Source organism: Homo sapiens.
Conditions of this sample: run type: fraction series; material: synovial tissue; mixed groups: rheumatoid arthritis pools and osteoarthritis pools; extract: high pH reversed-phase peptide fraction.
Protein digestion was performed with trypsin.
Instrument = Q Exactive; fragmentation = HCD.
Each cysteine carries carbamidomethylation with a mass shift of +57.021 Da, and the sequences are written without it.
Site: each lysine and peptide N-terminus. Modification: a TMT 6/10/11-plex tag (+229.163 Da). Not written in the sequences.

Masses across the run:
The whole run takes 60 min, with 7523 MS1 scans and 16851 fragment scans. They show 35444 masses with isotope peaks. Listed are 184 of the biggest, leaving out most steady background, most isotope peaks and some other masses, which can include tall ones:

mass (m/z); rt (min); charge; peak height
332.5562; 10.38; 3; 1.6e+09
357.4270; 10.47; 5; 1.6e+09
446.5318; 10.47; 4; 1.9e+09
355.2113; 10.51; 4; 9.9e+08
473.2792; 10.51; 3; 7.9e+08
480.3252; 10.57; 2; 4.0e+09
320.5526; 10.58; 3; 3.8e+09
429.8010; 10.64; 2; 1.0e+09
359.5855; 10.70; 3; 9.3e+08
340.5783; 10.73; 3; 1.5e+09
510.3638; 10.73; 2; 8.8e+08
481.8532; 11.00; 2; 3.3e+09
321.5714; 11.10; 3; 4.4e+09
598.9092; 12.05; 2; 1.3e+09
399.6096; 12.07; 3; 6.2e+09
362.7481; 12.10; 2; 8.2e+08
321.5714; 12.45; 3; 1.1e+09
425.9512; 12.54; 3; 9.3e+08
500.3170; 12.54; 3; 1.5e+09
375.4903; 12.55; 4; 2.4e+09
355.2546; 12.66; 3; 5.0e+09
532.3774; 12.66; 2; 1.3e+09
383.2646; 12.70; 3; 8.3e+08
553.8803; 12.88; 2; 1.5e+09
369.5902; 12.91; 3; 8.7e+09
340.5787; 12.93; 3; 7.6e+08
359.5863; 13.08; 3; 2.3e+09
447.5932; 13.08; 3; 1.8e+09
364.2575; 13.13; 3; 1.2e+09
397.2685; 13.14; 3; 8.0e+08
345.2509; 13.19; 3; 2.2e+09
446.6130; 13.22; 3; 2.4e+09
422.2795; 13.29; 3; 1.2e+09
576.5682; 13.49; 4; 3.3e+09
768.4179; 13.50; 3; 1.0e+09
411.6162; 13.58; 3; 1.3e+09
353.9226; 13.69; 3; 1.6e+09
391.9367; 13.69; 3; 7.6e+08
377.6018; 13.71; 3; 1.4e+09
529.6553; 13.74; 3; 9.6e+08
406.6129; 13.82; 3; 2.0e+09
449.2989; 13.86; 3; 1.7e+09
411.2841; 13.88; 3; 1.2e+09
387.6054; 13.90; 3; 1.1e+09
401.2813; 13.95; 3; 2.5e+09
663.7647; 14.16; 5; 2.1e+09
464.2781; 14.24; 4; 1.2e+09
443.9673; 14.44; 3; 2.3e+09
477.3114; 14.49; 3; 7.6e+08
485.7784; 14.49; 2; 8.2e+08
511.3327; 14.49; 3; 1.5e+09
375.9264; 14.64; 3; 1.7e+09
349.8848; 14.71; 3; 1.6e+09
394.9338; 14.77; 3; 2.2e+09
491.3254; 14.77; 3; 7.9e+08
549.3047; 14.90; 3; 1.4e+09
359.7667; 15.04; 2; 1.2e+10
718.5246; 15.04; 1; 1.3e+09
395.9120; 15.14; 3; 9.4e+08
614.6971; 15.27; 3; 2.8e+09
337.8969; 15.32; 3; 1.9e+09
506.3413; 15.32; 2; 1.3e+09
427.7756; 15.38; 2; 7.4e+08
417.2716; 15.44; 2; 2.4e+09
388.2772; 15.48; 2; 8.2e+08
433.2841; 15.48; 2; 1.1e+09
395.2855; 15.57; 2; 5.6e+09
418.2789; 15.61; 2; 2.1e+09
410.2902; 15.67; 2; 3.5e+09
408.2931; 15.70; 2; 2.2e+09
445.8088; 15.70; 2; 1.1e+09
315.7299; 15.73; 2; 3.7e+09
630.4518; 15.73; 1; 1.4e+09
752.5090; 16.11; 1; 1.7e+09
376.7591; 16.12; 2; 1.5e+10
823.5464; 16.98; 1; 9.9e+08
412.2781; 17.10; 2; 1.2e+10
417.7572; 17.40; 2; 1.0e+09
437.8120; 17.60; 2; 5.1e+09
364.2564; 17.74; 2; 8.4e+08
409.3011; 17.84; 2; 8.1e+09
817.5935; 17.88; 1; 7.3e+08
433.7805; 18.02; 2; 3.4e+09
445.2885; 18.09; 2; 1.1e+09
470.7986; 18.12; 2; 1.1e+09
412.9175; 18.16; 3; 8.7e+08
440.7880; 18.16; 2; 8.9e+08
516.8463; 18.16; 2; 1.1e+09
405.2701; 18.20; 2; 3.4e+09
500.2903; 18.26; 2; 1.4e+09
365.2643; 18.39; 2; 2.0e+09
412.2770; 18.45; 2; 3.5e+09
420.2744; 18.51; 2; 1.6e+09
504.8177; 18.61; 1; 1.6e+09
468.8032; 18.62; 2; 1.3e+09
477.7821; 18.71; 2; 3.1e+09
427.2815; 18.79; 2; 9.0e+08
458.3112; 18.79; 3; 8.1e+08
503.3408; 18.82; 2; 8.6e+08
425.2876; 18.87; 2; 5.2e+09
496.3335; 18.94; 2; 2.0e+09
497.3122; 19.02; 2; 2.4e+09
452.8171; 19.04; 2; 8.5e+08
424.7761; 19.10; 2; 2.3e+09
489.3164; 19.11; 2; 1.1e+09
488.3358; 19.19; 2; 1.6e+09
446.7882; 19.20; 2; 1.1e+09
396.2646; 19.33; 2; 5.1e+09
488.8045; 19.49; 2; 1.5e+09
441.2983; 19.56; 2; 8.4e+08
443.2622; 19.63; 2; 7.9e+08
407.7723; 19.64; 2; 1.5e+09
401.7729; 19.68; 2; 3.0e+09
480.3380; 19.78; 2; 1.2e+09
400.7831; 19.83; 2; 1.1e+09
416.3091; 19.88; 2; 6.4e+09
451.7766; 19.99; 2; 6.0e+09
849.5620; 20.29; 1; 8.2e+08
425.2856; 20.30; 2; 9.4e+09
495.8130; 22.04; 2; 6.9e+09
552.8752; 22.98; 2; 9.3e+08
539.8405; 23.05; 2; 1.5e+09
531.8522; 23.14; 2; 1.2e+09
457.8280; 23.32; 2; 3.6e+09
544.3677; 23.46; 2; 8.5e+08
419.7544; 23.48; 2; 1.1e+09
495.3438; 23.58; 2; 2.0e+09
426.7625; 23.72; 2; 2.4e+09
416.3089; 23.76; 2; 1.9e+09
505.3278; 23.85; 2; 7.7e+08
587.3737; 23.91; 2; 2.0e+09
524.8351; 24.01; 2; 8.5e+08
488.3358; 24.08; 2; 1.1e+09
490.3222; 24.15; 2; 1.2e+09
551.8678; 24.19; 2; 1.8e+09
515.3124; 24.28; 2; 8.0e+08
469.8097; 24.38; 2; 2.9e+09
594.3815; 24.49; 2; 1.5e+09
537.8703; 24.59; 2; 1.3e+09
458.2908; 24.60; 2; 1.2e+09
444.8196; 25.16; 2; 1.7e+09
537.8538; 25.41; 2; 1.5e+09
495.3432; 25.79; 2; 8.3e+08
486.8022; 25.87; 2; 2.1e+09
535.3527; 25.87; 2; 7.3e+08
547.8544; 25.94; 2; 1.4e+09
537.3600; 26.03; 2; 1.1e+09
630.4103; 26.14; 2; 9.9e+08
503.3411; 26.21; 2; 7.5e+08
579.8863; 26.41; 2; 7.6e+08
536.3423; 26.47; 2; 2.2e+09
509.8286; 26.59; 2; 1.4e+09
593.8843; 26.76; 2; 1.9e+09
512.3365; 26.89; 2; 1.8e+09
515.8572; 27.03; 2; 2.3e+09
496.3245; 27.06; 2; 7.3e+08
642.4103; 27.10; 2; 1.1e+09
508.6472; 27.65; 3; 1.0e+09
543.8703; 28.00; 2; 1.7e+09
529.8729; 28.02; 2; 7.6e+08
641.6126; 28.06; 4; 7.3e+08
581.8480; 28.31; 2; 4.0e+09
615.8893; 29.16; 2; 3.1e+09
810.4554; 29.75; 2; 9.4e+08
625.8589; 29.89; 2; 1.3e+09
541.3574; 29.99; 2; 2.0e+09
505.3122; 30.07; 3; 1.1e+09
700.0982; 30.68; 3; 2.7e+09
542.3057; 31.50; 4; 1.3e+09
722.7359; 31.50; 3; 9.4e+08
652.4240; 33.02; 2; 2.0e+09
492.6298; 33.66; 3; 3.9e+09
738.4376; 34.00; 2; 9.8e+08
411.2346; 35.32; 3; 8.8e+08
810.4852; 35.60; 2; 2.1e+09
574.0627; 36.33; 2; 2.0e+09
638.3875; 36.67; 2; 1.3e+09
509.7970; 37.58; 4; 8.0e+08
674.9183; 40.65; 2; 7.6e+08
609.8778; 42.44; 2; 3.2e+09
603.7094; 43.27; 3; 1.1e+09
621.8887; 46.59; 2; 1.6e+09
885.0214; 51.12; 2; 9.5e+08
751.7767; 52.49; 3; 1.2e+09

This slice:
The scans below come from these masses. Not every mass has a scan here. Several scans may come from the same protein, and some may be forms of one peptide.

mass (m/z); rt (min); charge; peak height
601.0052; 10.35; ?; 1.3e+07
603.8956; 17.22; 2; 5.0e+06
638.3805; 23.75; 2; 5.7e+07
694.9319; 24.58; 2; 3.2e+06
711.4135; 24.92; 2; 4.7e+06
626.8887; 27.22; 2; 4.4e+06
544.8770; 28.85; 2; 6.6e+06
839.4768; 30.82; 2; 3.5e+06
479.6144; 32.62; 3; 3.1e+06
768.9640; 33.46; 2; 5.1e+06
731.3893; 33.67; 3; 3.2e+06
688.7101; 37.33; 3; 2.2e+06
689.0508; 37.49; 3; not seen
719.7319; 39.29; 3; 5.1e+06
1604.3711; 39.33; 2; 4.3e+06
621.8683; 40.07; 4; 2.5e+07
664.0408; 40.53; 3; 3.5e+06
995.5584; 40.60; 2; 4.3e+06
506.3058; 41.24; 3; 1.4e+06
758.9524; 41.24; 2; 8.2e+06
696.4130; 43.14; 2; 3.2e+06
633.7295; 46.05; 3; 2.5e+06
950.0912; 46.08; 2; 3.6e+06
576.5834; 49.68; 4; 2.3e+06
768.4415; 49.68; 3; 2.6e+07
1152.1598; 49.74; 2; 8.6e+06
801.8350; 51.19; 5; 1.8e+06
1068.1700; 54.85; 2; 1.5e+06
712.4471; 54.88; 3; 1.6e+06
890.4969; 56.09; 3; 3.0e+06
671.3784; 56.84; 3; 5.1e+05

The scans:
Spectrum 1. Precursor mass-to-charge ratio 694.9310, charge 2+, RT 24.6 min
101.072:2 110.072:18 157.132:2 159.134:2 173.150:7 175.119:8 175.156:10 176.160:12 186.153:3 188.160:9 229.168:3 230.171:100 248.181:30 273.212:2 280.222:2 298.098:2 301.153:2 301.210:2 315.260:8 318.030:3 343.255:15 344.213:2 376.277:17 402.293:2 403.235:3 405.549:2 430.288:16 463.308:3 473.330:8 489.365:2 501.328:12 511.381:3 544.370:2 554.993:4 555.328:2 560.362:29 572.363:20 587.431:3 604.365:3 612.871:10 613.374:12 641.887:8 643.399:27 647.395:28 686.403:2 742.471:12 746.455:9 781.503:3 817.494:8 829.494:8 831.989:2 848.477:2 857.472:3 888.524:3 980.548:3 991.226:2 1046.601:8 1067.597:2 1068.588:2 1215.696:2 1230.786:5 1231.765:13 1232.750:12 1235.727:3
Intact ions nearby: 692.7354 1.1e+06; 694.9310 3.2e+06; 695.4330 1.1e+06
Best candidate: LSAAAVSPSK
Probability: 0.99
Source protein: Reticulon-4 (RTN4, Q9NQC3)
Matched peaks:
| m/z | ion |
|---|---|
| 376.28 | y1 |
| 463.31 | y2 |
| 560.36 | y3 |
| 647.40 | y4 |
| 746.46 | y5 |
| 817.49 | y6 |
| 888.52 | y7 |
| 1046.60 | y9 |
| 343.26 | b1 |
| 430.29 | b2 |
| 501.33 | b3 |
| 572.36 | b4 |
| 643.40 | b5 |
| 742.47 | b6 |
| 829.49 | b7 |
| 315.26 | a1 |
| 402.29 | a2 |
| 473.33 | a3 |
| 544.37 | a4 |
| 301.15 | int(SAAA) |
| 230.17 | tag ion |

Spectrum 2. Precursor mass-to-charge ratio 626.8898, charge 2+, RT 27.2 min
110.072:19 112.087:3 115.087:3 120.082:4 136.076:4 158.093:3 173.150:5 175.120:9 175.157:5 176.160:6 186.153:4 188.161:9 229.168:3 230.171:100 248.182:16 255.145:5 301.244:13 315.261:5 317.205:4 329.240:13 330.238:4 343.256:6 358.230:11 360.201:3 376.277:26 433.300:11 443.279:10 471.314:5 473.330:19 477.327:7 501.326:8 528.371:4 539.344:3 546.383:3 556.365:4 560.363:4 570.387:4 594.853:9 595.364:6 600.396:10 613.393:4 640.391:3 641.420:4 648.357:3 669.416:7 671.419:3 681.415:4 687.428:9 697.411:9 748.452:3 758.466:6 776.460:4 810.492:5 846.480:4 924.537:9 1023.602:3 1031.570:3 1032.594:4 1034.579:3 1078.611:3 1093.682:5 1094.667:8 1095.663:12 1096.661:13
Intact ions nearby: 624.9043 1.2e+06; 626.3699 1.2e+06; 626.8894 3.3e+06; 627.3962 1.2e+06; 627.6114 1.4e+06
Best candidate: VNLGYTK
Probability: 0.99
Source protein: Protein NipSnap homolog 3A (NIPSNAP3A, Q9UFN0) (or a close relative)
Matched peaks:
| m/z | ion |
|---|---|
| 376.28 | y1 |
| 477.33 | y2 |
| 640.39 | y3 |
| 697.41 | y4 |
| 810.49 | y5 |
| 924.54 | y6 |
| 329.24 | b1 |
| 443.28 | b2 |
| 556.37 | b3 |
| 613.39 | b4 |
| 776.46 | b5 |
| 539.34 | b3-NH3 |
| 301.24 | a1 |
| 528.37 | a3 |
| 136.08 | immonium Y |
| 230.17 | tag ion |

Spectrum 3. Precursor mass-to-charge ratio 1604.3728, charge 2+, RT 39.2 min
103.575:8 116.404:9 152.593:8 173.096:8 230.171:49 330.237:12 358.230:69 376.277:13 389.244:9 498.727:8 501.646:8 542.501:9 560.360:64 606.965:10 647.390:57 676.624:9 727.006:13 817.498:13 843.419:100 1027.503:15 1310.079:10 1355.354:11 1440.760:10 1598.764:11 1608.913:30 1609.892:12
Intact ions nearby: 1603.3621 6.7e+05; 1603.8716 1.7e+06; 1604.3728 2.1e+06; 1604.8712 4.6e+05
Best candidate: QPSWDPSPVSSTVPAPSPLSAAAVSPSK as its M+2 isotope
Probability: 0.90
Source protein: Reticulon-4 (RTN4, Q9NQC3)
Matched peaks:
| m/z | ion |
|---|---|
| 376.28 | y1 |
| 560.36 | y3 |
| 647.39 | y4 |
| 817.50 | y6 |
| 1608.91 | y15 |
| 358.23 | b1 |
| 843.42 | b5 |
| 1027.50 | b7 |
| 330.24 | a1 |
| 230.17 | tag ion |

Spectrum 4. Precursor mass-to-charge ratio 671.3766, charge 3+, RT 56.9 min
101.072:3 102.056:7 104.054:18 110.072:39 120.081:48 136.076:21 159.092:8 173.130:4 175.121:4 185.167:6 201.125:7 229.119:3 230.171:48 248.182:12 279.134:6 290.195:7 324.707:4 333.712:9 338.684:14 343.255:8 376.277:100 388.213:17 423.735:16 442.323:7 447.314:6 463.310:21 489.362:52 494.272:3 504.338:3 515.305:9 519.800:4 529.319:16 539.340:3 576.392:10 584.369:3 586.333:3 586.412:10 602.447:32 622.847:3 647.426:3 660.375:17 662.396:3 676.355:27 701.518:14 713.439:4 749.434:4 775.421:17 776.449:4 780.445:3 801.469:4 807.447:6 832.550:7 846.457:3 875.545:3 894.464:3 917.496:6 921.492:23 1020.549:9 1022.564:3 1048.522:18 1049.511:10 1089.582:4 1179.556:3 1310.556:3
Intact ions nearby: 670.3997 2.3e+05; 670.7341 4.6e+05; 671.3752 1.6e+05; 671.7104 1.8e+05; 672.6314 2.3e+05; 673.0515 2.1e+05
Best candidate: DLAM[Oxidation]VASDMMVLLK as its M+1 isotope
Probability: 0.98
Source protein: Retinoid-inducible serine carboxypeptidase (SCPEP1, Q9HB40)
Matched peaks:
| m/z | ion |
|---|---|
| 376.28 | y1 |
| 489.36 | y2 |
| 602.45 | y3 |
| 701.52 | y4 |
| 832.55 | y5 |
| 529.32 | b3 |
| 676.36 | b4 |
| 775.42 | b5 |
| 846.46 | b6 |
| 1048.52 | b8 |
| 1179.56 | b9 |
| 104.05 | immonium M |
| 230.17 | tag ion |

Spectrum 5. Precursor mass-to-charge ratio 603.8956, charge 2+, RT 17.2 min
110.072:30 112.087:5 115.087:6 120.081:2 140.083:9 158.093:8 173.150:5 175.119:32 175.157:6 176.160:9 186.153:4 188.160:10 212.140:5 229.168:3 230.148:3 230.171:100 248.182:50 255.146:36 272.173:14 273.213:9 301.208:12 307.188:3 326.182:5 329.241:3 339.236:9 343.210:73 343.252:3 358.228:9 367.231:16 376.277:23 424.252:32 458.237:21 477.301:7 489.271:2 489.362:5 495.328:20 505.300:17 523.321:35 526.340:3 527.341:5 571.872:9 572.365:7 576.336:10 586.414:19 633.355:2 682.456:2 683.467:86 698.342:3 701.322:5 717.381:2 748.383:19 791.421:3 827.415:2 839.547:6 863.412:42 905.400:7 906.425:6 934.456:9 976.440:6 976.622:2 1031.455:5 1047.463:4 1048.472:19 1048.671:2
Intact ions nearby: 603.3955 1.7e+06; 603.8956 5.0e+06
Best candidate: HGVPPLK as its M+1 isotope
Probability: 0.99
Source protein: Golgi-associated plant pathogenesis-related protein 1 (GLIPR2, Q9H4G4)
Matched peaks:
| m/z | ion |
|---|---|
| 376.28 | y1 |
| 489.36 | y2 |
| 586.41 | y3 |
| 683.47 | y4 |
| 367.23 | b1 |
| 424.25 | b2 |
| 523.32 | b3 |
| 339.24 | a1 |
| 495.33 | a3 |
| 110.07 | immonium H |
| 230.17 | tag ion |

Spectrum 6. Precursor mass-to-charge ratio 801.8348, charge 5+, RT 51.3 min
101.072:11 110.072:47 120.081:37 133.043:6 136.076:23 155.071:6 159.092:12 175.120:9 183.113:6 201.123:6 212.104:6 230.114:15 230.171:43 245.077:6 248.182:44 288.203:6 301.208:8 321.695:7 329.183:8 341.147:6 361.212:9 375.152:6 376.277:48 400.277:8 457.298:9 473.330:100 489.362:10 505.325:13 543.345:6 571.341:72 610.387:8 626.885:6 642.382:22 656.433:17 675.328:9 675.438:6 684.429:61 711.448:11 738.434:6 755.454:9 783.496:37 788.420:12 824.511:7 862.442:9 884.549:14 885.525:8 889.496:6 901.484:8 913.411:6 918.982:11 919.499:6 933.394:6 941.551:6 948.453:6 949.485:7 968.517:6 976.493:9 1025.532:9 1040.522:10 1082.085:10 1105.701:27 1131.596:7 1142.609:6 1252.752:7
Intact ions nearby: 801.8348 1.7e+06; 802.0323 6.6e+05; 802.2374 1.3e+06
Best candidate: unidentified

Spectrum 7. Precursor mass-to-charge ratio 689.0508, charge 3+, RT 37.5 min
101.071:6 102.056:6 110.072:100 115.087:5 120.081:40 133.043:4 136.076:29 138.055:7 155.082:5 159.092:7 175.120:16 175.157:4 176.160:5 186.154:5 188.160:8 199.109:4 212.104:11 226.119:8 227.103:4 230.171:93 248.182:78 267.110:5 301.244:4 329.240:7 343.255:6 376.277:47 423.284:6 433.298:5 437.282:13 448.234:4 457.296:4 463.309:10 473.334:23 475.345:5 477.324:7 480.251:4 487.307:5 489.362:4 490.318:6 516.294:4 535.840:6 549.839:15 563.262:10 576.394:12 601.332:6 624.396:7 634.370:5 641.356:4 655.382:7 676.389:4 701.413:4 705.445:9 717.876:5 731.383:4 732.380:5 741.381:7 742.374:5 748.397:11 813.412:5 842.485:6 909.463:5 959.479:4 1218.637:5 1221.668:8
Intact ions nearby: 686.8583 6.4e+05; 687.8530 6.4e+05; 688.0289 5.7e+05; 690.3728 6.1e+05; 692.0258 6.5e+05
Best candidate: FHSFPNVYHELSK as its M+2 isotope
Probability: 0.90
Source protein: Lysophospholipase-like protein 1 (LYPLAL1, Q5VWZ2)
Matched peaks:
| m/z | ion |
|---|---|
| 376.28 | y1 |
| 463.31 | y2 |
| 576.39 | y3 |
| 705.45 | y4 |
| 842.49 | y5 |
| 601.33 | b3 |
| 748.40 | b4 |
| 480.25 | b6^2+ |
| 102.06 | immonium E |
| 110.07 | immonium H |
| 120.08 | immonium F |
| 136.08 | immonium Y |
| 230.17 | tag ion |

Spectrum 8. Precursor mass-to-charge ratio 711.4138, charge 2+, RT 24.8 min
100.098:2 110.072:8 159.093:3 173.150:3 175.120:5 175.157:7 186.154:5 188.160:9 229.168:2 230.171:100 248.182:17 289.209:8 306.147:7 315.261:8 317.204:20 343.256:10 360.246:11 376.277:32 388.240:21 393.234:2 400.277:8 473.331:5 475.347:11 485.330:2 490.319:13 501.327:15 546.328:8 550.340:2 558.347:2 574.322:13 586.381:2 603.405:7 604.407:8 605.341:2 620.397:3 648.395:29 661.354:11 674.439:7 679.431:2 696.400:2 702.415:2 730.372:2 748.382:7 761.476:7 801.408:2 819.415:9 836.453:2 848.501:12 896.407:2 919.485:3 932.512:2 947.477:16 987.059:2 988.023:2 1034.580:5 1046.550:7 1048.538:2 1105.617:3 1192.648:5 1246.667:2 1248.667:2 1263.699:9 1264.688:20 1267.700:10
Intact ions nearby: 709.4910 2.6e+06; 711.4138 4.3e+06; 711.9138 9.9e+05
Best candidate: SAWSSAQVK
Probability: 0.99
Source protein: Neutral cholesterol ester hydrolase 1 (NCEH1, Q6PIU2)
Matched peaks:
| m/z | ion |
|---|---|
| 376.28 | y1 |
| 475.35 | y2 |
| 603.41 | y3 |
| 674.44 | y4 |
| 761.48 | y5 |
| 848.50 | y6 |
| 1034.58 | y7 |
| 1105.62 | y8 |
| 317.20 | b1 |
| 388.24 | b2 |
| 574.32 | b3 |
| 661.35 | b4 |
| 748.38 | b5 |
| 819.42 | b6 |
| 947.48 | b7 |
| 1046.55 | b8 |
| 586.38 | y3-NH3 |
| 730.37 | b5-H2O |
| 801.41 | b6-H2O |
| 289.21 | a1 |
| 360.25 | a2 |
| 546.33 | a3 |
| 919.49 | a7 |
| 702.42 | p-H2O^2+ |
| 159.09 | immonium W |
| 230.17 | tag ion |

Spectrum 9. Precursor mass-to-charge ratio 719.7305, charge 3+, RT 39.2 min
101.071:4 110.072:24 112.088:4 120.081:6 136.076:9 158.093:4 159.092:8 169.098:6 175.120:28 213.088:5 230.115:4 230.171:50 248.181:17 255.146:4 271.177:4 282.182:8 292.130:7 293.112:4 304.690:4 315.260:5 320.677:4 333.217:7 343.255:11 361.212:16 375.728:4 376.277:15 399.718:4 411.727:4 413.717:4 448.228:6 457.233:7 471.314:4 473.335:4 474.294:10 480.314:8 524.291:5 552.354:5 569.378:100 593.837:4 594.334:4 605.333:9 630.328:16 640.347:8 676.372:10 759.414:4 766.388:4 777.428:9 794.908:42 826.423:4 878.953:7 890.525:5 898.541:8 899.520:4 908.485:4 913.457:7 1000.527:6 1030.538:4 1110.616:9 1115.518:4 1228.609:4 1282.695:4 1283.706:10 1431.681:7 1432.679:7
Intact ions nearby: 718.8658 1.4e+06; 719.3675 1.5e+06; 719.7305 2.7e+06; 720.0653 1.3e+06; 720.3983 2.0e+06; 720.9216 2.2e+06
Best candidate: MIMATNRPDTLDPALLR
Probability: 0.99
Source protein: 26S proteasome regulatory subunit 10B (PSMC6, P62333)
Matched peaks:
| m/z | ion |
|---|---|
| 175.12 | y1 |
| 569.38 | y5 |
| 898.54 | y8 |
| 1110.62 | y10 |
| 361.21 | b1 |
| 474.29 | b2 |
| 605.33 | b3 |
| 676.37 | b4 |
| 777.43 | b5 |
| 524.29 | b7^2+ |
| 630.33 | b9^2+ |
| 794.91 | b12^2+ |
| 878.95 | b14^2+ |
| 158.09 | y1-NH3 |
| 271.18 | y2-NH3 |
| 552.35 | y5-NH3 |
| 759.41 | b5-H2O |
| 1030.54 | b7-NH3 |
| 333.22 | a1 |
| 169.10 | int(PA) |
| 213.09 | int(PD) |
| 282.18 | int(PAL) |
| 112.09 | immonium R-NH3 |
| 230.17 | tag ion |

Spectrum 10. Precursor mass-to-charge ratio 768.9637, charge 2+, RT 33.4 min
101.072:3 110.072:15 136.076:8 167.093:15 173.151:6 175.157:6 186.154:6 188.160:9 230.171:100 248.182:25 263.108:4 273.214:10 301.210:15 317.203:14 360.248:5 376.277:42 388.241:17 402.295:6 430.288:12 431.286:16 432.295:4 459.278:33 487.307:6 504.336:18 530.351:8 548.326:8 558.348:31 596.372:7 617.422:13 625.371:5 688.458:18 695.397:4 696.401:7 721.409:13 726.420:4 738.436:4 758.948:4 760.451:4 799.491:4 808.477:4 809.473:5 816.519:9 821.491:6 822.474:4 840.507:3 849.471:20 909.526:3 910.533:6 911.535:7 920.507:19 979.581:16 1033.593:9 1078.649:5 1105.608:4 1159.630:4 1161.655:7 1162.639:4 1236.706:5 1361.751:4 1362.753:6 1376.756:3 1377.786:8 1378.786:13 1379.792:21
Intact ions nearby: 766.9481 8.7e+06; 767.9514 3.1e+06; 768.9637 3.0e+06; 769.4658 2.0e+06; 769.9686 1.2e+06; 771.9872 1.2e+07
Best candidate: ASAVYQALQK
Probability: 0.99
Source protein: Lysophospholipase-like protein 1 (LYPLAL1, Q5VWZ2)
Matched peaks:
| m/z | ion |
|---|---|
| 376.28 | y1 |
| 504.34 | y2 |
| 617.42 | y3 |
| 688.46 | y4 |
| 816.52 | y5 |
| 979.58 | y6 |
| 1078.65 | y7 |
| 301.21 | b1 |
| 388.24 | b2 |
| 459.28 | b3 |
| 558.35 | b4 |
| 721.41 | b5 |
| 849.47 | b6 |
| 920.51 | b7 |
| 1033.59 | b8 |
| 1161.66 | b9 |
| 487.31 | y2-NH3 |
| 799.49 | y5-NH3 |
| 273.21 | a1 |
| 360.25 | a2 |
| 431.29 | a3 |
| 530.35 | a4 |
| 760.45 | p-NH3^2+ |
| 101.07 | immonium Q |
| 136.08 | immonium Y |
| 230.17 | tag ion |

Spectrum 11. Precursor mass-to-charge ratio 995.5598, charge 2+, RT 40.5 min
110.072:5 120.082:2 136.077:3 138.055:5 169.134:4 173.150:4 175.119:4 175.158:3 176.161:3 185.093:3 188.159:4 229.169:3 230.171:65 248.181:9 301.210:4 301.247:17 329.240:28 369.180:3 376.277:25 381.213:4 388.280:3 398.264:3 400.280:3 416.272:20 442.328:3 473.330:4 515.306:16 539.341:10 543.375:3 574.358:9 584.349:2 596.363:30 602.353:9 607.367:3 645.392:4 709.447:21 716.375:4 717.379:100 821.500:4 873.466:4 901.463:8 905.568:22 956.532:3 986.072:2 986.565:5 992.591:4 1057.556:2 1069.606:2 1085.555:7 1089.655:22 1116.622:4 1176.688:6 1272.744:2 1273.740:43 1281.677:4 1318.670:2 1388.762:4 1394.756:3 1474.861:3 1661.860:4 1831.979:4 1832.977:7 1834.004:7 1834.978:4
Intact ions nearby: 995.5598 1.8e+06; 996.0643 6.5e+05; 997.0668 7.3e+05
Best candidate: VSWDPSPSPVLGYK
Probability: 0.99
Source protein: Collagen alpha-1(XII) chain (COL12A1, Q99715)
Matched peaks:
| m/z | ion |
|---|---|
| 376.28 | y1 |
| 539.34 | y2 |
| 596.36 | y3 |
| 709.45 | y4 |
| 905.57 | y6 |
| 1089.66 | y8 |
| 1176.69 | y9 |
| 1273.74 | y10 |
| 1388.76 | y11 |
| 329.24 | b1 |
| 416.27 | b2 |
| 602.35 | b3 |
| 717.38 | b4 |
| 901.46 | b6 |
| 1085.56 | b8 |
| 1281.68 | b10 |
| 1394.76 | b11 |
| 398.26 | b2-H2O |
| 301.25 | a1 |
| 388.28 | a2 |
| 574.36 | a3 |
| 873.47 | a6 |
| 1057.56 | a8 |
| 185.09 | int(PS) |
| 369.18 | int(PSPS) |
| 381.21 | int(PSPV) |
| 136.08 | immonium Y |
| 230.17 | tag ion |

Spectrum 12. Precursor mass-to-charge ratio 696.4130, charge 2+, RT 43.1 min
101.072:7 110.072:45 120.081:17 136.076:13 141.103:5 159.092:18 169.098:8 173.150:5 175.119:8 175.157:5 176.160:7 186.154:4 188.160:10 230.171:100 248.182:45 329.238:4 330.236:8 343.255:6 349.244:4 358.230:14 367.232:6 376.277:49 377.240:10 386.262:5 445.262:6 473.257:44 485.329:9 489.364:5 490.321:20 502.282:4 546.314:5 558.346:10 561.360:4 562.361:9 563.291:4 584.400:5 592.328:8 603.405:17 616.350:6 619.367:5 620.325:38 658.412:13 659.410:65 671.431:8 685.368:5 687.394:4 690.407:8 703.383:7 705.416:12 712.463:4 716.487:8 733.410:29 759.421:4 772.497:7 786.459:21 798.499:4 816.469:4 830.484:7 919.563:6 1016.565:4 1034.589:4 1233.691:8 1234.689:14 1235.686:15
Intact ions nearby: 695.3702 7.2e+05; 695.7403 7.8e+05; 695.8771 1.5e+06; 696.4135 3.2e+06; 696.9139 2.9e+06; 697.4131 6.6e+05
Best candidate: QDFLPWK
Probability: 0.99
Source protein: Metastasis-associated protein MTA2 (MTA2, O94776) (or a close relative)
Matched peaks:
| m/z | ion |
|---|---|
| 376.28 | y1 |
| 562.36 | y2 |
| 659.41 | y3 |
| 772.50 | y4 |
| 919.56 | y5 |
| 1034.59 | y6 |
| 358.23 | b1 |
| 473.26 | b2 |
| 620.33 | b3 |
| 733.41 | b4 |
| 330.24 | a1 |
| 445.26 | a2 |
| 592.33 | a3 |
| 705.42 | a4 |
| 101.07 | immonium Q |
| 120.08 | immonium F |
| 159.09 | immonium W |
| 230.17 | tag ion |

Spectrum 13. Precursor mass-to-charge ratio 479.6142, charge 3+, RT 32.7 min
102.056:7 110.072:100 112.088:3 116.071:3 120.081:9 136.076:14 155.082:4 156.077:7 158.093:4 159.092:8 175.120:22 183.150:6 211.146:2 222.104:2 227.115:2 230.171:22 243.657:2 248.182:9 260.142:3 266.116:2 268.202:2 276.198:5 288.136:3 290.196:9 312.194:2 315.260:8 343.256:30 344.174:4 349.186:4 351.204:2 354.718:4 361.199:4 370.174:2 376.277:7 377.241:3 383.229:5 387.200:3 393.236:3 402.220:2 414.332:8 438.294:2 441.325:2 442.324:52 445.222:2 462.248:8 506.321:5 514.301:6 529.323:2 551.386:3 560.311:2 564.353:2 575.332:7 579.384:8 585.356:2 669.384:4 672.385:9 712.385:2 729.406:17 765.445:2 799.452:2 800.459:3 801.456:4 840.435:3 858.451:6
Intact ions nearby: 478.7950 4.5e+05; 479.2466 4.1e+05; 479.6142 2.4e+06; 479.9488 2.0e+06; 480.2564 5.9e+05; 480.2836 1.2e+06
Best candidate: LVHEGPLTWR
Probability: 0.99
Source protein: Rho guanine nucleotide exchange factor 1 (ARHGEF1, Q92888)
Matched peaks:
| m/z | ion |
|---|---|
| 175.12 | y1 |
| 361.20 | y2 |
| 462.25 | y3 |
| 575.33 | y4 |
| 672.39 | y5 |
| 729.41 | y6 |
| 858.45 | y7 |
| 343.26 | b1 |
| 442.32 | b2 |
| 579.38 | b3 |
| 290.20 | b3^2+ |
| 354.72 | b4^2+ |
| 765.45 | b5 |
| 383.23 | b5^2+ |
| 158.09 | y1-NH3 |
| 344.17 | y2-NH3 |
| 445.22 | y3-NH3 |
| 712.39 | y6-NH3 |
| 840.44 | y7-H2O |
| 315.26 | a1 |
| 414.33 | a2 |
| 551.39 | a3 |
| 155.08 | int(GP) |
| 183.15 | int(PL-CO) |
| 211.15 | int(PL) |
| 260.14 | int(TW-CO) |
| 288.14 | int(TW) |
| 312.19 | int(PLT) |
| 102.06 | immonium E |
| 110.07 | immonium H |
| 112.09 | immonium R-NH3 |
| 159.09 | immonium W |
| 230.17 | tag ion |

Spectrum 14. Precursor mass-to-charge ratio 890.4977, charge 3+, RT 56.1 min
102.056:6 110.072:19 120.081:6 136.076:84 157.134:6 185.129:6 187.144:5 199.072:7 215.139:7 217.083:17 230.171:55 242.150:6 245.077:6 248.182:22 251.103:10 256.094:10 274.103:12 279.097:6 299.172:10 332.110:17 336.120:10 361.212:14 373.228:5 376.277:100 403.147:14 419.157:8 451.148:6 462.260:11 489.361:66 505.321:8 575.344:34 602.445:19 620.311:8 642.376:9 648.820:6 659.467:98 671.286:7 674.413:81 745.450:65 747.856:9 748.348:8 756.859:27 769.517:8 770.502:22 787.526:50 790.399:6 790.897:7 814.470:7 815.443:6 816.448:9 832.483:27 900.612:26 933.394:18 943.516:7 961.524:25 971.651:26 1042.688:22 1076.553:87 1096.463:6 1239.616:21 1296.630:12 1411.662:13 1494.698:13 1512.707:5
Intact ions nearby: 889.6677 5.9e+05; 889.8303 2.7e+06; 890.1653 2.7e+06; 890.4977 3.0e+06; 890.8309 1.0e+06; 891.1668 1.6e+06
Best candidate: unknown

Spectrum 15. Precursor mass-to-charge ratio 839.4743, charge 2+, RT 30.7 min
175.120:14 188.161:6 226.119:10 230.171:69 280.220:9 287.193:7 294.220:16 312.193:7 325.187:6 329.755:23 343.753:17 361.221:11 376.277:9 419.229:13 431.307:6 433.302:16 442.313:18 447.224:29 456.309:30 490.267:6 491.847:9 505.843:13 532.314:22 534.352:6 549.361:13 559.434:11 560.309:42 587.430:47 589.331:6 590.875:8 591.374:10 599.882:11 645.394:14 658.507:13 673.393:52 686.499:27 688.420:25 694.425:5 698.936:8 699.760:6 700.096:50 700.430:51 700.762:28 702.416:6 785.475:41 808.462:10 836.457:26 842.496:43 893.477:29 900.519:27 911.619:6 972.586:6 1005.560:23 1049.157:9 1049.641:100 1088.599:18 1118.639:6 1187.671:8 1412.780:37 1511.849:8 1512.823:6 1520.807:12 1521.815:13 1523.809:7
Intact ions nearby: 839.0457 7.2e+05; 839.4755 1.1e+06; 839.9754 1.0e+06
Best candidate: GCLLYGPPGTGK
Probability: 0.99
Source protein: 26S proteasome regulatory subunit 10B (PSMC6, P62333)
Matched peaks:
| m/z | ion |
|---|---|
| 376.28 | y1 |
| 433.30 | y2 |
| 534.35 | y3 |
| 591.37 | y4 |
| 688.42 | y5 |
| 785.48 | y6 |
| 842.50 | y7 |
| 1005.56 | y8 |
| 1118.64 | y9 |
| 287.19 | b1 |
| 447.22 | b2 |
| 560.31 | b3 |
| 673.39 | b4 |
| 836.46 | b5 |
| 893.48 | b6 |
| 419.23 | a2 |
| 532.31 | a3 |
| 645.39 | a4 |
| 808.46 | a5 |
| 230.17 | tag ion |

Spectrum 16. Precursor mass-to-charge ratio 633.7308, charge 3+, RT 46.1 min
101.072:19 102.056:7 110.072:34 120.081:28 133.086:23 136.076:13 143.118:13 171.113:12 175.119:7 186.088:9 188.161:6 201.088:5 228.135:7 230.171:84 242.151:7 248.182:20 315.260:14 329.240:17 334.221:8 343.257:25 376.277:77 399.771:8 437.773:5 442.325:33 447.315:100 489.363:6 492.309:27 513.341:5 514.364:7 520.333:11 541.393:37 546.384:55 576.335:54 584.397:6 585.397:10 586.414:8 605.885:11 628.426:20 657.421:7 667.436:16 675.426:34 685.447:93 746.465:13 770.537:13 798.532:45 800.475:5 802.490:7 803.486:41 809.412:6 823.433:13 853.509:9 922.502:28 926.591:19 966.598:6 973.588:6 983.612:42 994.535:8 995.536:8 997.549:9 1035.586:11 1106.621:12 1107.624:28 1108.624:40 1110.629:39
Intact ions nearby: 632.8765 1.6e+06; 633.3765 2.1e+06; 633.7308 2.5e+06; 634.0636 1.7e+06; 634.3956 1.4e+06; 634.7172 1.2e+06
Best candidate: VLVSGLQGLGAEVAK
Probability: 0.99
Source protein: Ubiquitin-like modifier-activating enzyme 7 (UBA7, P41226)
Matched peaks:
| m/z | ion |
|---|---|
| 376.28 | y1 |
| 447.32 | y2 |
| 546.38 | y3 |
| 675.43 | y4 |
| 746.47 | y5 |
| 803.49 | y6 |
| 973.59 | y8 |
| 329.24 | b1 |
| 442.33 | b2 |
| 541.39 | b3 |
| 628.43 | b4 |
| 685.45 | b5 |
| 798.53 | b6 |
| 926.59 | b7 |
| 983.61 | b8 |
| 657.42 | y4-H2O |
| 667.44 | b5-H2O |
| 770.54 | a6 |
| 143.12 | int(GL-CO) |
| 171.11 | int(GL) |
| 186.09 | int(QG) |
| 201.09 | int(AE) |
| 228.14 | int(GLG) |
| 242.15 | int(LQ) |
| 101.07 | immonium Q |
| 102.06 | immonium E |
| 230.17 | tag ion |

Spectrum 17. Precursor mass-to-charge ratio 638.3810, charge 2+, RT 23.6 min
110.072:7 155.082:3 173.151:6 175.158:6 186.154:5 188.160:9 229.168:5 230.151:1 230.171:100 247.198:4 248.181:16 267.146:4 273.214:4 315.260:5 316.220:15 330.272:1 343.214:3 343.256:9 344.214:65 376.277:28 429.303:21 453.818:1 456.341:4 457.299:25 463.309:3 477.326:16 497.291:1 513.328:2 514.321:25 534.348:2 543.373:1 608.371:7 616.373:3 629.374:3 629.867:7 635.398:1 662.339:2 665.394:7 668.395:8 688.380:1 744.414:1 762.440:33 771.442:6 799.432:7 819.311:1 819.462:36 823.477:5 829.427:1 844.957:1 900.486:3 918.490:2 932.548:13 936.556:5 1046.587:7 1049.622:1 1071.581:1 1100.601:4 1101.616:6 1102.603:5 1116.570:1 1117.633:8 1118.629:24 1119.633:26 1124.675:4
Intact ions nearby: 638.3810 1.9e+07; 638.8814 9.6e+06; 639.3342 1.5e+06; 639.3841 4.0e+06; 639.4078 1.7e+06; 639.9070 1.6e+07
Best candidate: NLGPGMTK
Probability: 0.99
Source protein: Vinculin (VCL, P18206)
Matched peaks:
| m/z | ion |
|---|---|
| 376.28 | y1 |
| 477.33 | y2 |
| 608.37 | y3 |
| 665.39 | y4 |
| 762.44 | y5 |
| 819.46 | y6 |
| 932.55 | y7 |
| 344.21 | b1 |
| 457.30 | b2 |
| 514.32 | b3 |
| 668.40 | b5 |
| 799.43 | b6 |
| 900.49 | b7 |
| 497.29 | b3-NH3 |
| 316.22 | a1 |
| 429.30 | a2 |
| 771.44 | a6 |
| 629.37 | p-H2O^2+ |
| 629.87 | p-NH3^2+ |
| 155.08 | int(GP) |
| 230.17 | tag ion |

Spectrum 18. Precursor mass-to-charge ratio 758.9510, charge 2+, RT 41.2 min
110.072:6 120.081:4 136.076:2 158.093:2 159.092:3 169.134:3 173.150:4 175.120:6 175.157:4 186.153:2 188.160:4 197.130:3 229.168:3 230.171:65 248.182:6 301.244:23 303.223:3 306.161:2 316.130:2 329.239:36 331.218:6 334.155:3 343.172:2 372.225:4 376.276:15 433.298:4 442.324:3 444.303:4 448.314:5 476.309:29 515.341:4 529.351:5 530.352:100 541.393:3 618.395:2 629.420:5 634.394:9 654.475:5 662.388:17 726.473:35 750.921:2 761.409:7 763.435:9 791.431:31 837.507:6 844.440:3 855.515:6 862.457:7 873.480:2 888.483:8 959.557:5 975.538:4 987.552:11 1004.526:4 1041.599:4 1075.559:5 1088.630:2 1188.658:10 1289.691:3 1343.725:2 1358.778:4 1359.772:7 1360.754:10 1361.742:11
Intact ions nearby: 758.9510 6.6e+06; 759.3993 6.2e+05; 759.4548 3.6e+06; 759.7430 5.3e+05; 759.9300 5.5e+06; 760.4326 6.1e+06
Best candidate: VFWEPVPGK
Probability: 0.99
Source protein: Collagen alpha-1(XII) chain (COL12A1, Q99715)
Matched peaks:
| m/z | ion |
|---|---|
| 376.28 | y1 |
| 433.30 | y2 |
| 530.35 | y3 |
| 629.42 | y4 |
| 726.47 | y5 |
| 855.52 | y6 |
| 1041.60 | y7 |
| 1188.66 | y8 |
| 329.24 | b1 |
| 476.31 | b2 |
| 662.39 | b3 |
| 791.43 | b4 |
| 888.48 | b5 |
| 987.55 | b6 |
| 837.51 | y6-H2O |
| 301.24 | a1 |
| 448.31 | a2 |
| 634.39 | a3 |
| 763.44 | a4 |
| 959.56 | a6 |
| 169.13 | int(PV-CO) |
| 197.13 | int(PV) |
| 306.16 | int(FW-CO) |
| 316.13 | int(WE) |
| 334.16 | int(FW) |
| 120.08 | immonium F |
| 159.09 | immonium W |
| 230.17 | tag ion |

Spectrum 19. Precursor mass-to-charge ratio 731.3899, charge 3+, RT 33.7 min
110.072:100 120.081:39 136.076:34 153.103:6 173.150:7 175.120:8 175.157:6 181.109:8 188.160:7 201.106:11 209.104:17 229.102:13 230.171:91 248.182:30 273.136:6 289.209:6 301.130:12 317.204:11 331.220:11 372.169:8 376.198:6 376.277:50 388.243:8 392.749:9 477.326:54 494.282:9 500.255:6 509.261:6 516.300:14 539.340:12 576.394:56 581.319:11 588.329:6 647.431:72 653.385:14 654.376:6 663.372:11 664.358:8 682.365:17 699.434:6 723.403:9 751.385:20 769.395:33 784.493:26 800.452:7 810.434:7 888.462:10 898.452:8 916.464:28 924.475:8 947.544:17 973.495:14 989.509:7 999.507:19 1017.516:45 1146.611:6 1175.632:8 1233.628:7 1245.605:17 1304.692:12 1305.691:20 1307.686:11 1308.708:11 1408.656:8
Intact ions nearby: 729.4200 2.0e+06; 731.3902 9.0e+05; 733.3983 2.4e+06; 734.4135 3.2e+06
Best candidate: TYSTSFTPMYHAVTK
Probability: 0.99
Source protein: Glutathione reductase, mitochondrial (GSR, P00390)
Matched peaks:
| m/z | ion |
|---|---|
| 376.28 | y1 |
| 477.33 | y2 |
| 576.39 | y3 |
| 647.43 | y4 |
| 784.49 | y5 |
| 392.75 | y5^2+ |
| 947.54 | y6 |
| 588.33 | y8^2+ |
| 331.22 | b1 |
| 494.28 | b2 |
| 581.32 | b3 |
| 682.37 | b4 |
| 769.40 | b5 |
| 916.46 | b6 |
| 1017.52 | b7 |
| 1245.61 | b9 |
| 1408.66 | b10 |
| 664.36 | b4-H2O |
| 751.39 | b5-H2O |
| 898.45 | b6-H2O |
| 999.51 | b7-H2O |
| 181.11 | int(HA-CO) |
| 201.11 | int(PM-CO) |
| 209.10 | int(HA) |
| 229.10 | int(PM) |
| 273.14 | int(YH-CO) |
| 301.13 | int(YH) |
| 372.17 | int(YHA) |
| 110.07 | immonium H |
| 120.08 | immonium F |
| 136.08 | immonium Y |
| 230.17 | tag ion |

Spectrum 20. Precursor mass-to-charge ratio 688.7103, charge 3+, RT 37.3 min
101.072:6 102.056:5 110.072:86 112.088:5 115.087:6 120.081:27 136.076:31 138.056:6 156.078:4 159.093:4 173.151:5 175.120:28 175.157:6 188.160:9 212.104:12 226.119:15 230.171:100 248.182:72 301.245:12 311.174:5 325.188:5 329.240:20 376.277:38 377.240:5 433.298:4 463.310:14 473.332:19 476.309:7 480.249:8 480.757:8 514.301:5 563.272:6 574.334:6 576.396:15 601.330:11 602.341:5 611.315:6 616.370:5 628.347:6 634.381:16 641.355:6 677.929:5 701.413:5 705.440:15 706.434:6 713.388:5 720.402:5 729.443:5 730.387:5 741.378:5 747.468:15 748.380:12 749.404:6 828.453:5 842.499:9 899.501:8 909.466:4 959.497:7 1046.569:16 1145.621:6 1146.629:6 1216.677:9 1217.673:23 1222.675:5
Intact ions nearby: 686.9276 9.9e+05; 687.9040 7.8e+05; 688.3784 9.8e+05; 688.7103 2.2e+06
Best candidate: FHSFPNVYHELSK as its M+1 isotope
Probability: 0.99
Source protein: Lysophospholipase-like protein 1 (LYPLAL1, Q5VWZ2)
Matched peaks:
| m/z | ion |
|---|---|
| 376.28 | y1 |
| 463.31 | y2 |
| 576.40 | y3 |
| 705.44 | y4 |
| 842.50 | y5 |
| 377.24 | b1 |
| 514.30 | b2 |
| 601.33 | b3 |
| 959.50 | b6 |
| 480.25 | b6^2+ |
| 611.32 | b8^2+ |
| 730.39 | b4-H2O |
| 311.17 | int(PNV) |
| 102.06 | immonium E |
| 110.07 | immonium H |
| 120.08 | immonium F |
| 136.08 | immonium Y |
| 230.17 | tag ion |

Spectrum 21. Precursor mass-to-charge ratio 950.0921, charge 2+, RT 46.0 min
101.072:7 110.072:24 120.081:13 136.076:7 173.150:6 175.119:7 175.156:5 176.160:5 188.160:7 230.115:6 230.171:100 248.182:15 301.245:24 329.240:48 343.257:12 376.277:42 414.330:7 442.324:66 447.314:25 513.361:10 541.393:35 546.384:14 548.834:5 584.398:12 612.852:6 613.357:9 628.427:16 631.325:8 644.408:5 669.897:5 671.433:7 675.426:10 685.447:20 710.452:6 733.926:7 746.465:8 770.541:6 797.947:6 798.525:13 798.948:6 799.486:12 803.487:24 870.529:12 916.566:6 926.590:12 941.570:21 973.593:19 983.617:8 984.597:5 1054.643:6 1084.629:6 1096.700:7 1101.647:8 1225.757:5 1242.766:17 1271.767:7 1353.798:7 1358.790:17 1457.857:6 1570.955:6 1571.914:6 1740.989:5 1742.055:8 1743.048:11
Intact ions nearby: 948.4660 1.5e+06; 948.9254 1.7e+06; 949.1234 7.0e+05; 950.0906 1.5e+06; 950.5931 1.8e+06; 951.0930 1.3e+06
The same neutral mass as scan 16, at another charge and at about the same time. Recurring here: that scan's b8, y1, y2, y3, y4, y5, y6 and y8.
Best candidate: VLVSGLQGLGAEVAK
Probability: 0.99
Source protein: Ubiquitin-like modifier-activating enzyme 7 (UBA7, P41226)
Matched peaks:
| m/z | ion |
|---|---|
| 376.28 | y1 |
| 447.31 | y2 |
| 546.38 | y3 |
| 675.43 | y4 |
| 746.47 | y5 |
| 803.49 | y6 |
| 916.57 | y7 |
| 973.59 | y8 |
| 1101.65 | y9 |
| 1271.77 | y11 |
| 1358.79 | y12 |
| 1457.86 | y13 |
| 1570.96 | y14 |
| 329.24 | b1 |
| 442.32 | b2 |
| 541.39 | b3 |
| 628.43 | b4 |
| 685.45 | b5 |
| 798.53 | b6 |
| 926.59 | b7 |
| 983.62 | b8 |
| 1096.70 | b9 |
| 1353.80 | b12 |
| 1084.63 | y9-NH3 |
| 301.25 | a1 |
| 414.33 | a2 |
| 770.54 | a6 |
| 941.57 | p-NH3^2+ |
| 101.07 | immonium Q |
| 230.17 | tag ion |

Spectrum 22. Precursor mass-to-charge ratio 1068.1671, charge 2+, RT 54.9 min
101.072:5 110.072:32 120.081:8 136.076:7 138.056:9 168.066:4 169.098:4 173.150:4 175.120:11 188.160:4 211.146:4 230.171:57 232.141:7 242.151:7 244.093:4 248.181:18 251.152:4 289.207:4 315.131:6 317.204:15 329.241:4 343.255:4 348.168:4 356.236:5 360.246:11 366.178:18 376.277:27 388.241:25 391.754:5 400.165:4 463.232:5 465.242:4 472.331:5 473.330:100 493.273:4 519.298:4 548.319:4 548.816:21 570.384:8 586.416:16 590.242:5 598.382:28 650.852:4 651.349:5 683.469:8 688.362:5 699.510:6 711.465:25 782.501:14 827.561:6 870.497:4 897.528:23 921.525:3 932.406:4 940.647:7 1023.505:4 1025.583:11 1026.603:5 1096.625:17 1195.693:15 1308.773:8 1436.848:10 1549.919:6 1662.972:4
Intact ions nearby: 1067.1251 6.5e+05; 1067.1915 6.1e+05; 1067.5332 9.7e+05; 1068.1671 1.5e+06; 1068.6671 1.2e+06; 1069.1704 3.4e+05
Best candidate: SAPLIADQAVLQLLPK
Probability: 0.99
Source protein: Neutral cholesterol ester hydrolase 1 (NCEH1, Q6PIU2)
Matched peaks:
| m/z | ion |
|---|---|
| 376.28 | y1 |
| 473.33 | y2 |
| 586.42 | y3 |
| 827.56 | y5 |
| 940.65 | y6 |
| 317.20 | b1 |
| 388.24 | b2 |
| 598.38 | b4 |
| 711.47 | b5 |
| 782.50 | b6 |
| 897.53 | b7 |
| 1025.58 | b8 |
| 1096.63 | b9 |
| 1195.69 | b10 |
| 1308.77 | b11 |
| 1436.85 | b12 |
| 1549.92 | b13 |
| 289.21 | a1 |
| 360.25 | a2 |
| 570.38 | a4 |
| 683.47 | a5 |
| 169.10 | int(AP) |
| 211.15 | int(PL) |
| 242.15 | int(LQ) |
| 244.09 | int(DQ) |
| 315.13 | int(ADQ) |
| 101.07 | immonium Q |
| 230.17 | tag ion |

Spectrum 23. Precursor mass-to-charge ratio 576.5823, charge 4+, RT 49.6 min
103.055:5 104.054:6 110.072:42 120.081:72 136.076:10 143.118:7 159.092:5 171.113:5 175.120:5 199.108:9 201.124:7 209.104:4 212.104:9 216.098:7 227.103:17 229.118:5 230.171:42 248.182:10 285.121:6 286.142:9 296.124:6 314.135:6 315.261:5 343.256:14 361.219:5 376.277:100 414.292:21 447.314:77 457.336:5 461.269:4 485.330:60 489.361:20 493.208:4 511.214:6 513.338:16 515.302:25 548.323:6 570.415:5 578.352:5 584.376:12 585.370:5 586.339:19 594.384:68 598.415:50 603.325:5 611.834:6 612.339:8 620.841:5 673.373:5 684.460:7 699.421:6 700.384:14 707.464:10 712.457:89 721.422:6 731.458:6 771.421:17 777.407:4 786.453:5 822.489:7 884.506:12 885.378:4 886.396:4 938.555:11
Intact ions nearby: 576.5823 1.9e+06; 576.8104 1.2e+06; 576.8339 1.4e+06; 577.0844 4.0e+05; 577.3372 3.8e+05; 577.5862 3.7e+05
Best candidate: LAALNPESNTAGLDIFAK
Probability: 0.99
Source protein: Chloride intracellular channel protein 1 (CLIC1, O00299)
Matched peaks:
| m/z | ion |
|---|---|
| 376.28 | y1 |
| 447.31 | y2 |
| 594.38 | y3 |
| 707.46 | y4 |
| 822.49 | y5 |
| 343.26 | b1 |
| 414.29 | b2 |
| 485.33 | b3 |
| 598.42 | b4 |
| 712.46 | b5 |
| 938.56 | b7 |
| 315.26 | a1 |
| 457.34 | a3 |
| 684.46 | a5 |
| 143.12 | int(GL-CO) |
| 171.11 | int(GL) |
| 199.11 | int(PE-CO) |
| 201.12 | int(LD-CO) |
| 212.10 | int(NP) |
| 216.10 | int(NT) |
| 227.10 | int(PE) |
| 229.12 | int(LD) |
| 286.14 | int(GLD) |
| 296.12 | int(PES-H2O) |
| 314.14 | int(PES) |
| 120.08 | immonium F |
| 230.17 | tag ion |

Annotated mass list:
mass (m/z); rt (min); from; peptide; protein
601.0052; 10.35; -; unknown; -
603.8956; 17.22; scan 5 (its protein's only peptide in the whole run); HGVPPLK as its M+1 isotope; GLIPR2 (rests on one peptide)
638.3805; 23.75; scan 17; NLGPGMTK; VCL
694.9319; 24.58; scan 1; LSAAAVSPSK; RTN4
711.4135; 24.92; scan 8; SAWSSAQVK; NCEH1
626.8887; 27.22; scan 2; VNLGYTK; NIPSNAP3A (or a close relative)
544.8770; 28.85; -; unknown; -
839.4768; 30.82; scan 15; GCLLYGPPGTGK; PSMC6
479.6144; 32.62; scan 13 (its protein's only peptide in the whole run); LVHEGPLTWR; ARHGEF1 (rests on one peptide)
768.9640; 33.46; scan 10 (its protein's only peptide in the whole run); ASAVYQALQK; LYPLAL1 (rests on one peptide)
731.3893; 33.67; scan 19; TYSTSFTPMYHAVTK; GSR
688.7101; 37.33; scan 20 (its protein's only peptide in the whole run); FHSFPNVYHELSK as its M+1 isotope; LYPLAL1 (rests on one peptide)
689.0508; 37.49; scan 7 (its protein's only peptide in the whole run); FHSFPNVYHELSK as its M+2 isotope; LYPLAL1 (rests on one peptide)
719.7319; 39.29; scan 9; MIMATNRPDTLDPALLR; PSMC6
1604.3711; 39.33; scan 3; QPSWDPSPVSSTVPAPSPLSAAAVSPSK as its M+2 isotope; RTN4
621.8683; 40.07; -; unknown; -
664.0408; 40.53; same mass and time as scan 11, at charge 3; VSWDPSPSPVLGYK; COL12A1
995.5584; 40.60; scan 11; VSWDPSPSPVLGYK; COL12A1
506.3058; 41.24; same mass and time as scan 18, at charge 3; VFWEPVPGK; COL12A1
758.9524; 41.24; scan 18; VFWEPVPGK; COL12A1
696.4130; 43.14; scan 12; QDFLPWK; MTA2 (or a close relative)
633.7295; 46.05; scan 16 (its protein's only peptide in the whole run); VLVSGLQGLGAEVAK; UBA7 (rests on one peptide)
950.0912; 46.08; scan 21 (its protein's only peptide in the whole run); VLVSGLQGLGAEVAK; UBA7 (rests on one peptide)
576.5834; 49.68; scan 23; LAALNPESNTAGLDIFAK; CLIC1
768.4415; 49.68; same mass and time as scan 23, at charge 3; LAALNPESNTAGLDIFAK; CLIC1
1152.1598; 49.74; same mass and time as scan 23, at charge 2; LAALNPESNTAGLDIFAK; CLIC1
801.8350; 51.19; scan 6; unknown; -
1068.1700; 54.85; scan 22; SAPLIADQAVLQLLPK; NCEH1
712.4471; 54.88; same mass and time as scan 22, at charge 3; SAPLIADQAVLQLLPK; NCEH1
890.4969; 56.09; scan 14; unknown; -
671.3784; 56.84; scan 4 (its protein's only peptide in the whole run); DLAM[Oxidation]VASDMMVLLK as its M+1 isotope; SCPEP1 (rests on one peptide)

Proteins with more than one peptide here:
- Scans 1 and 3: 2 peptides of Reticulon-4 (RTN4, Q9NQC3). These scans cover residues 105-132 of its 1192 residues.
- Scans 7, 10 and 20: 2 peptides of Lysophospholipase-like protein 1 (LYPLAL1, Q5VWZ2). These scans cover residues 154-163 and 203-215 of its 237 residues.
- Scans 8 and 22: 2 peptides of Neutral cholesterol ester hydrolase 1 (NCEH1, Q6PIU2). These scans cover residues 73-81 and 324-339 of its 408 residues.
- Scans 9 and 15: 2 peptides of 26S proteasome regulatory subunit 10B (PSMC6, P62333). These scans cover residues 169-180 and 275-291 of its 389 residues.
- Scans 11 and 18: 2 peptides of Collagen alpha-1(XII) chain (COL12A1, Q99715). These scans cover residues 1584-1592 and 2134-2147 of its 3063 residues.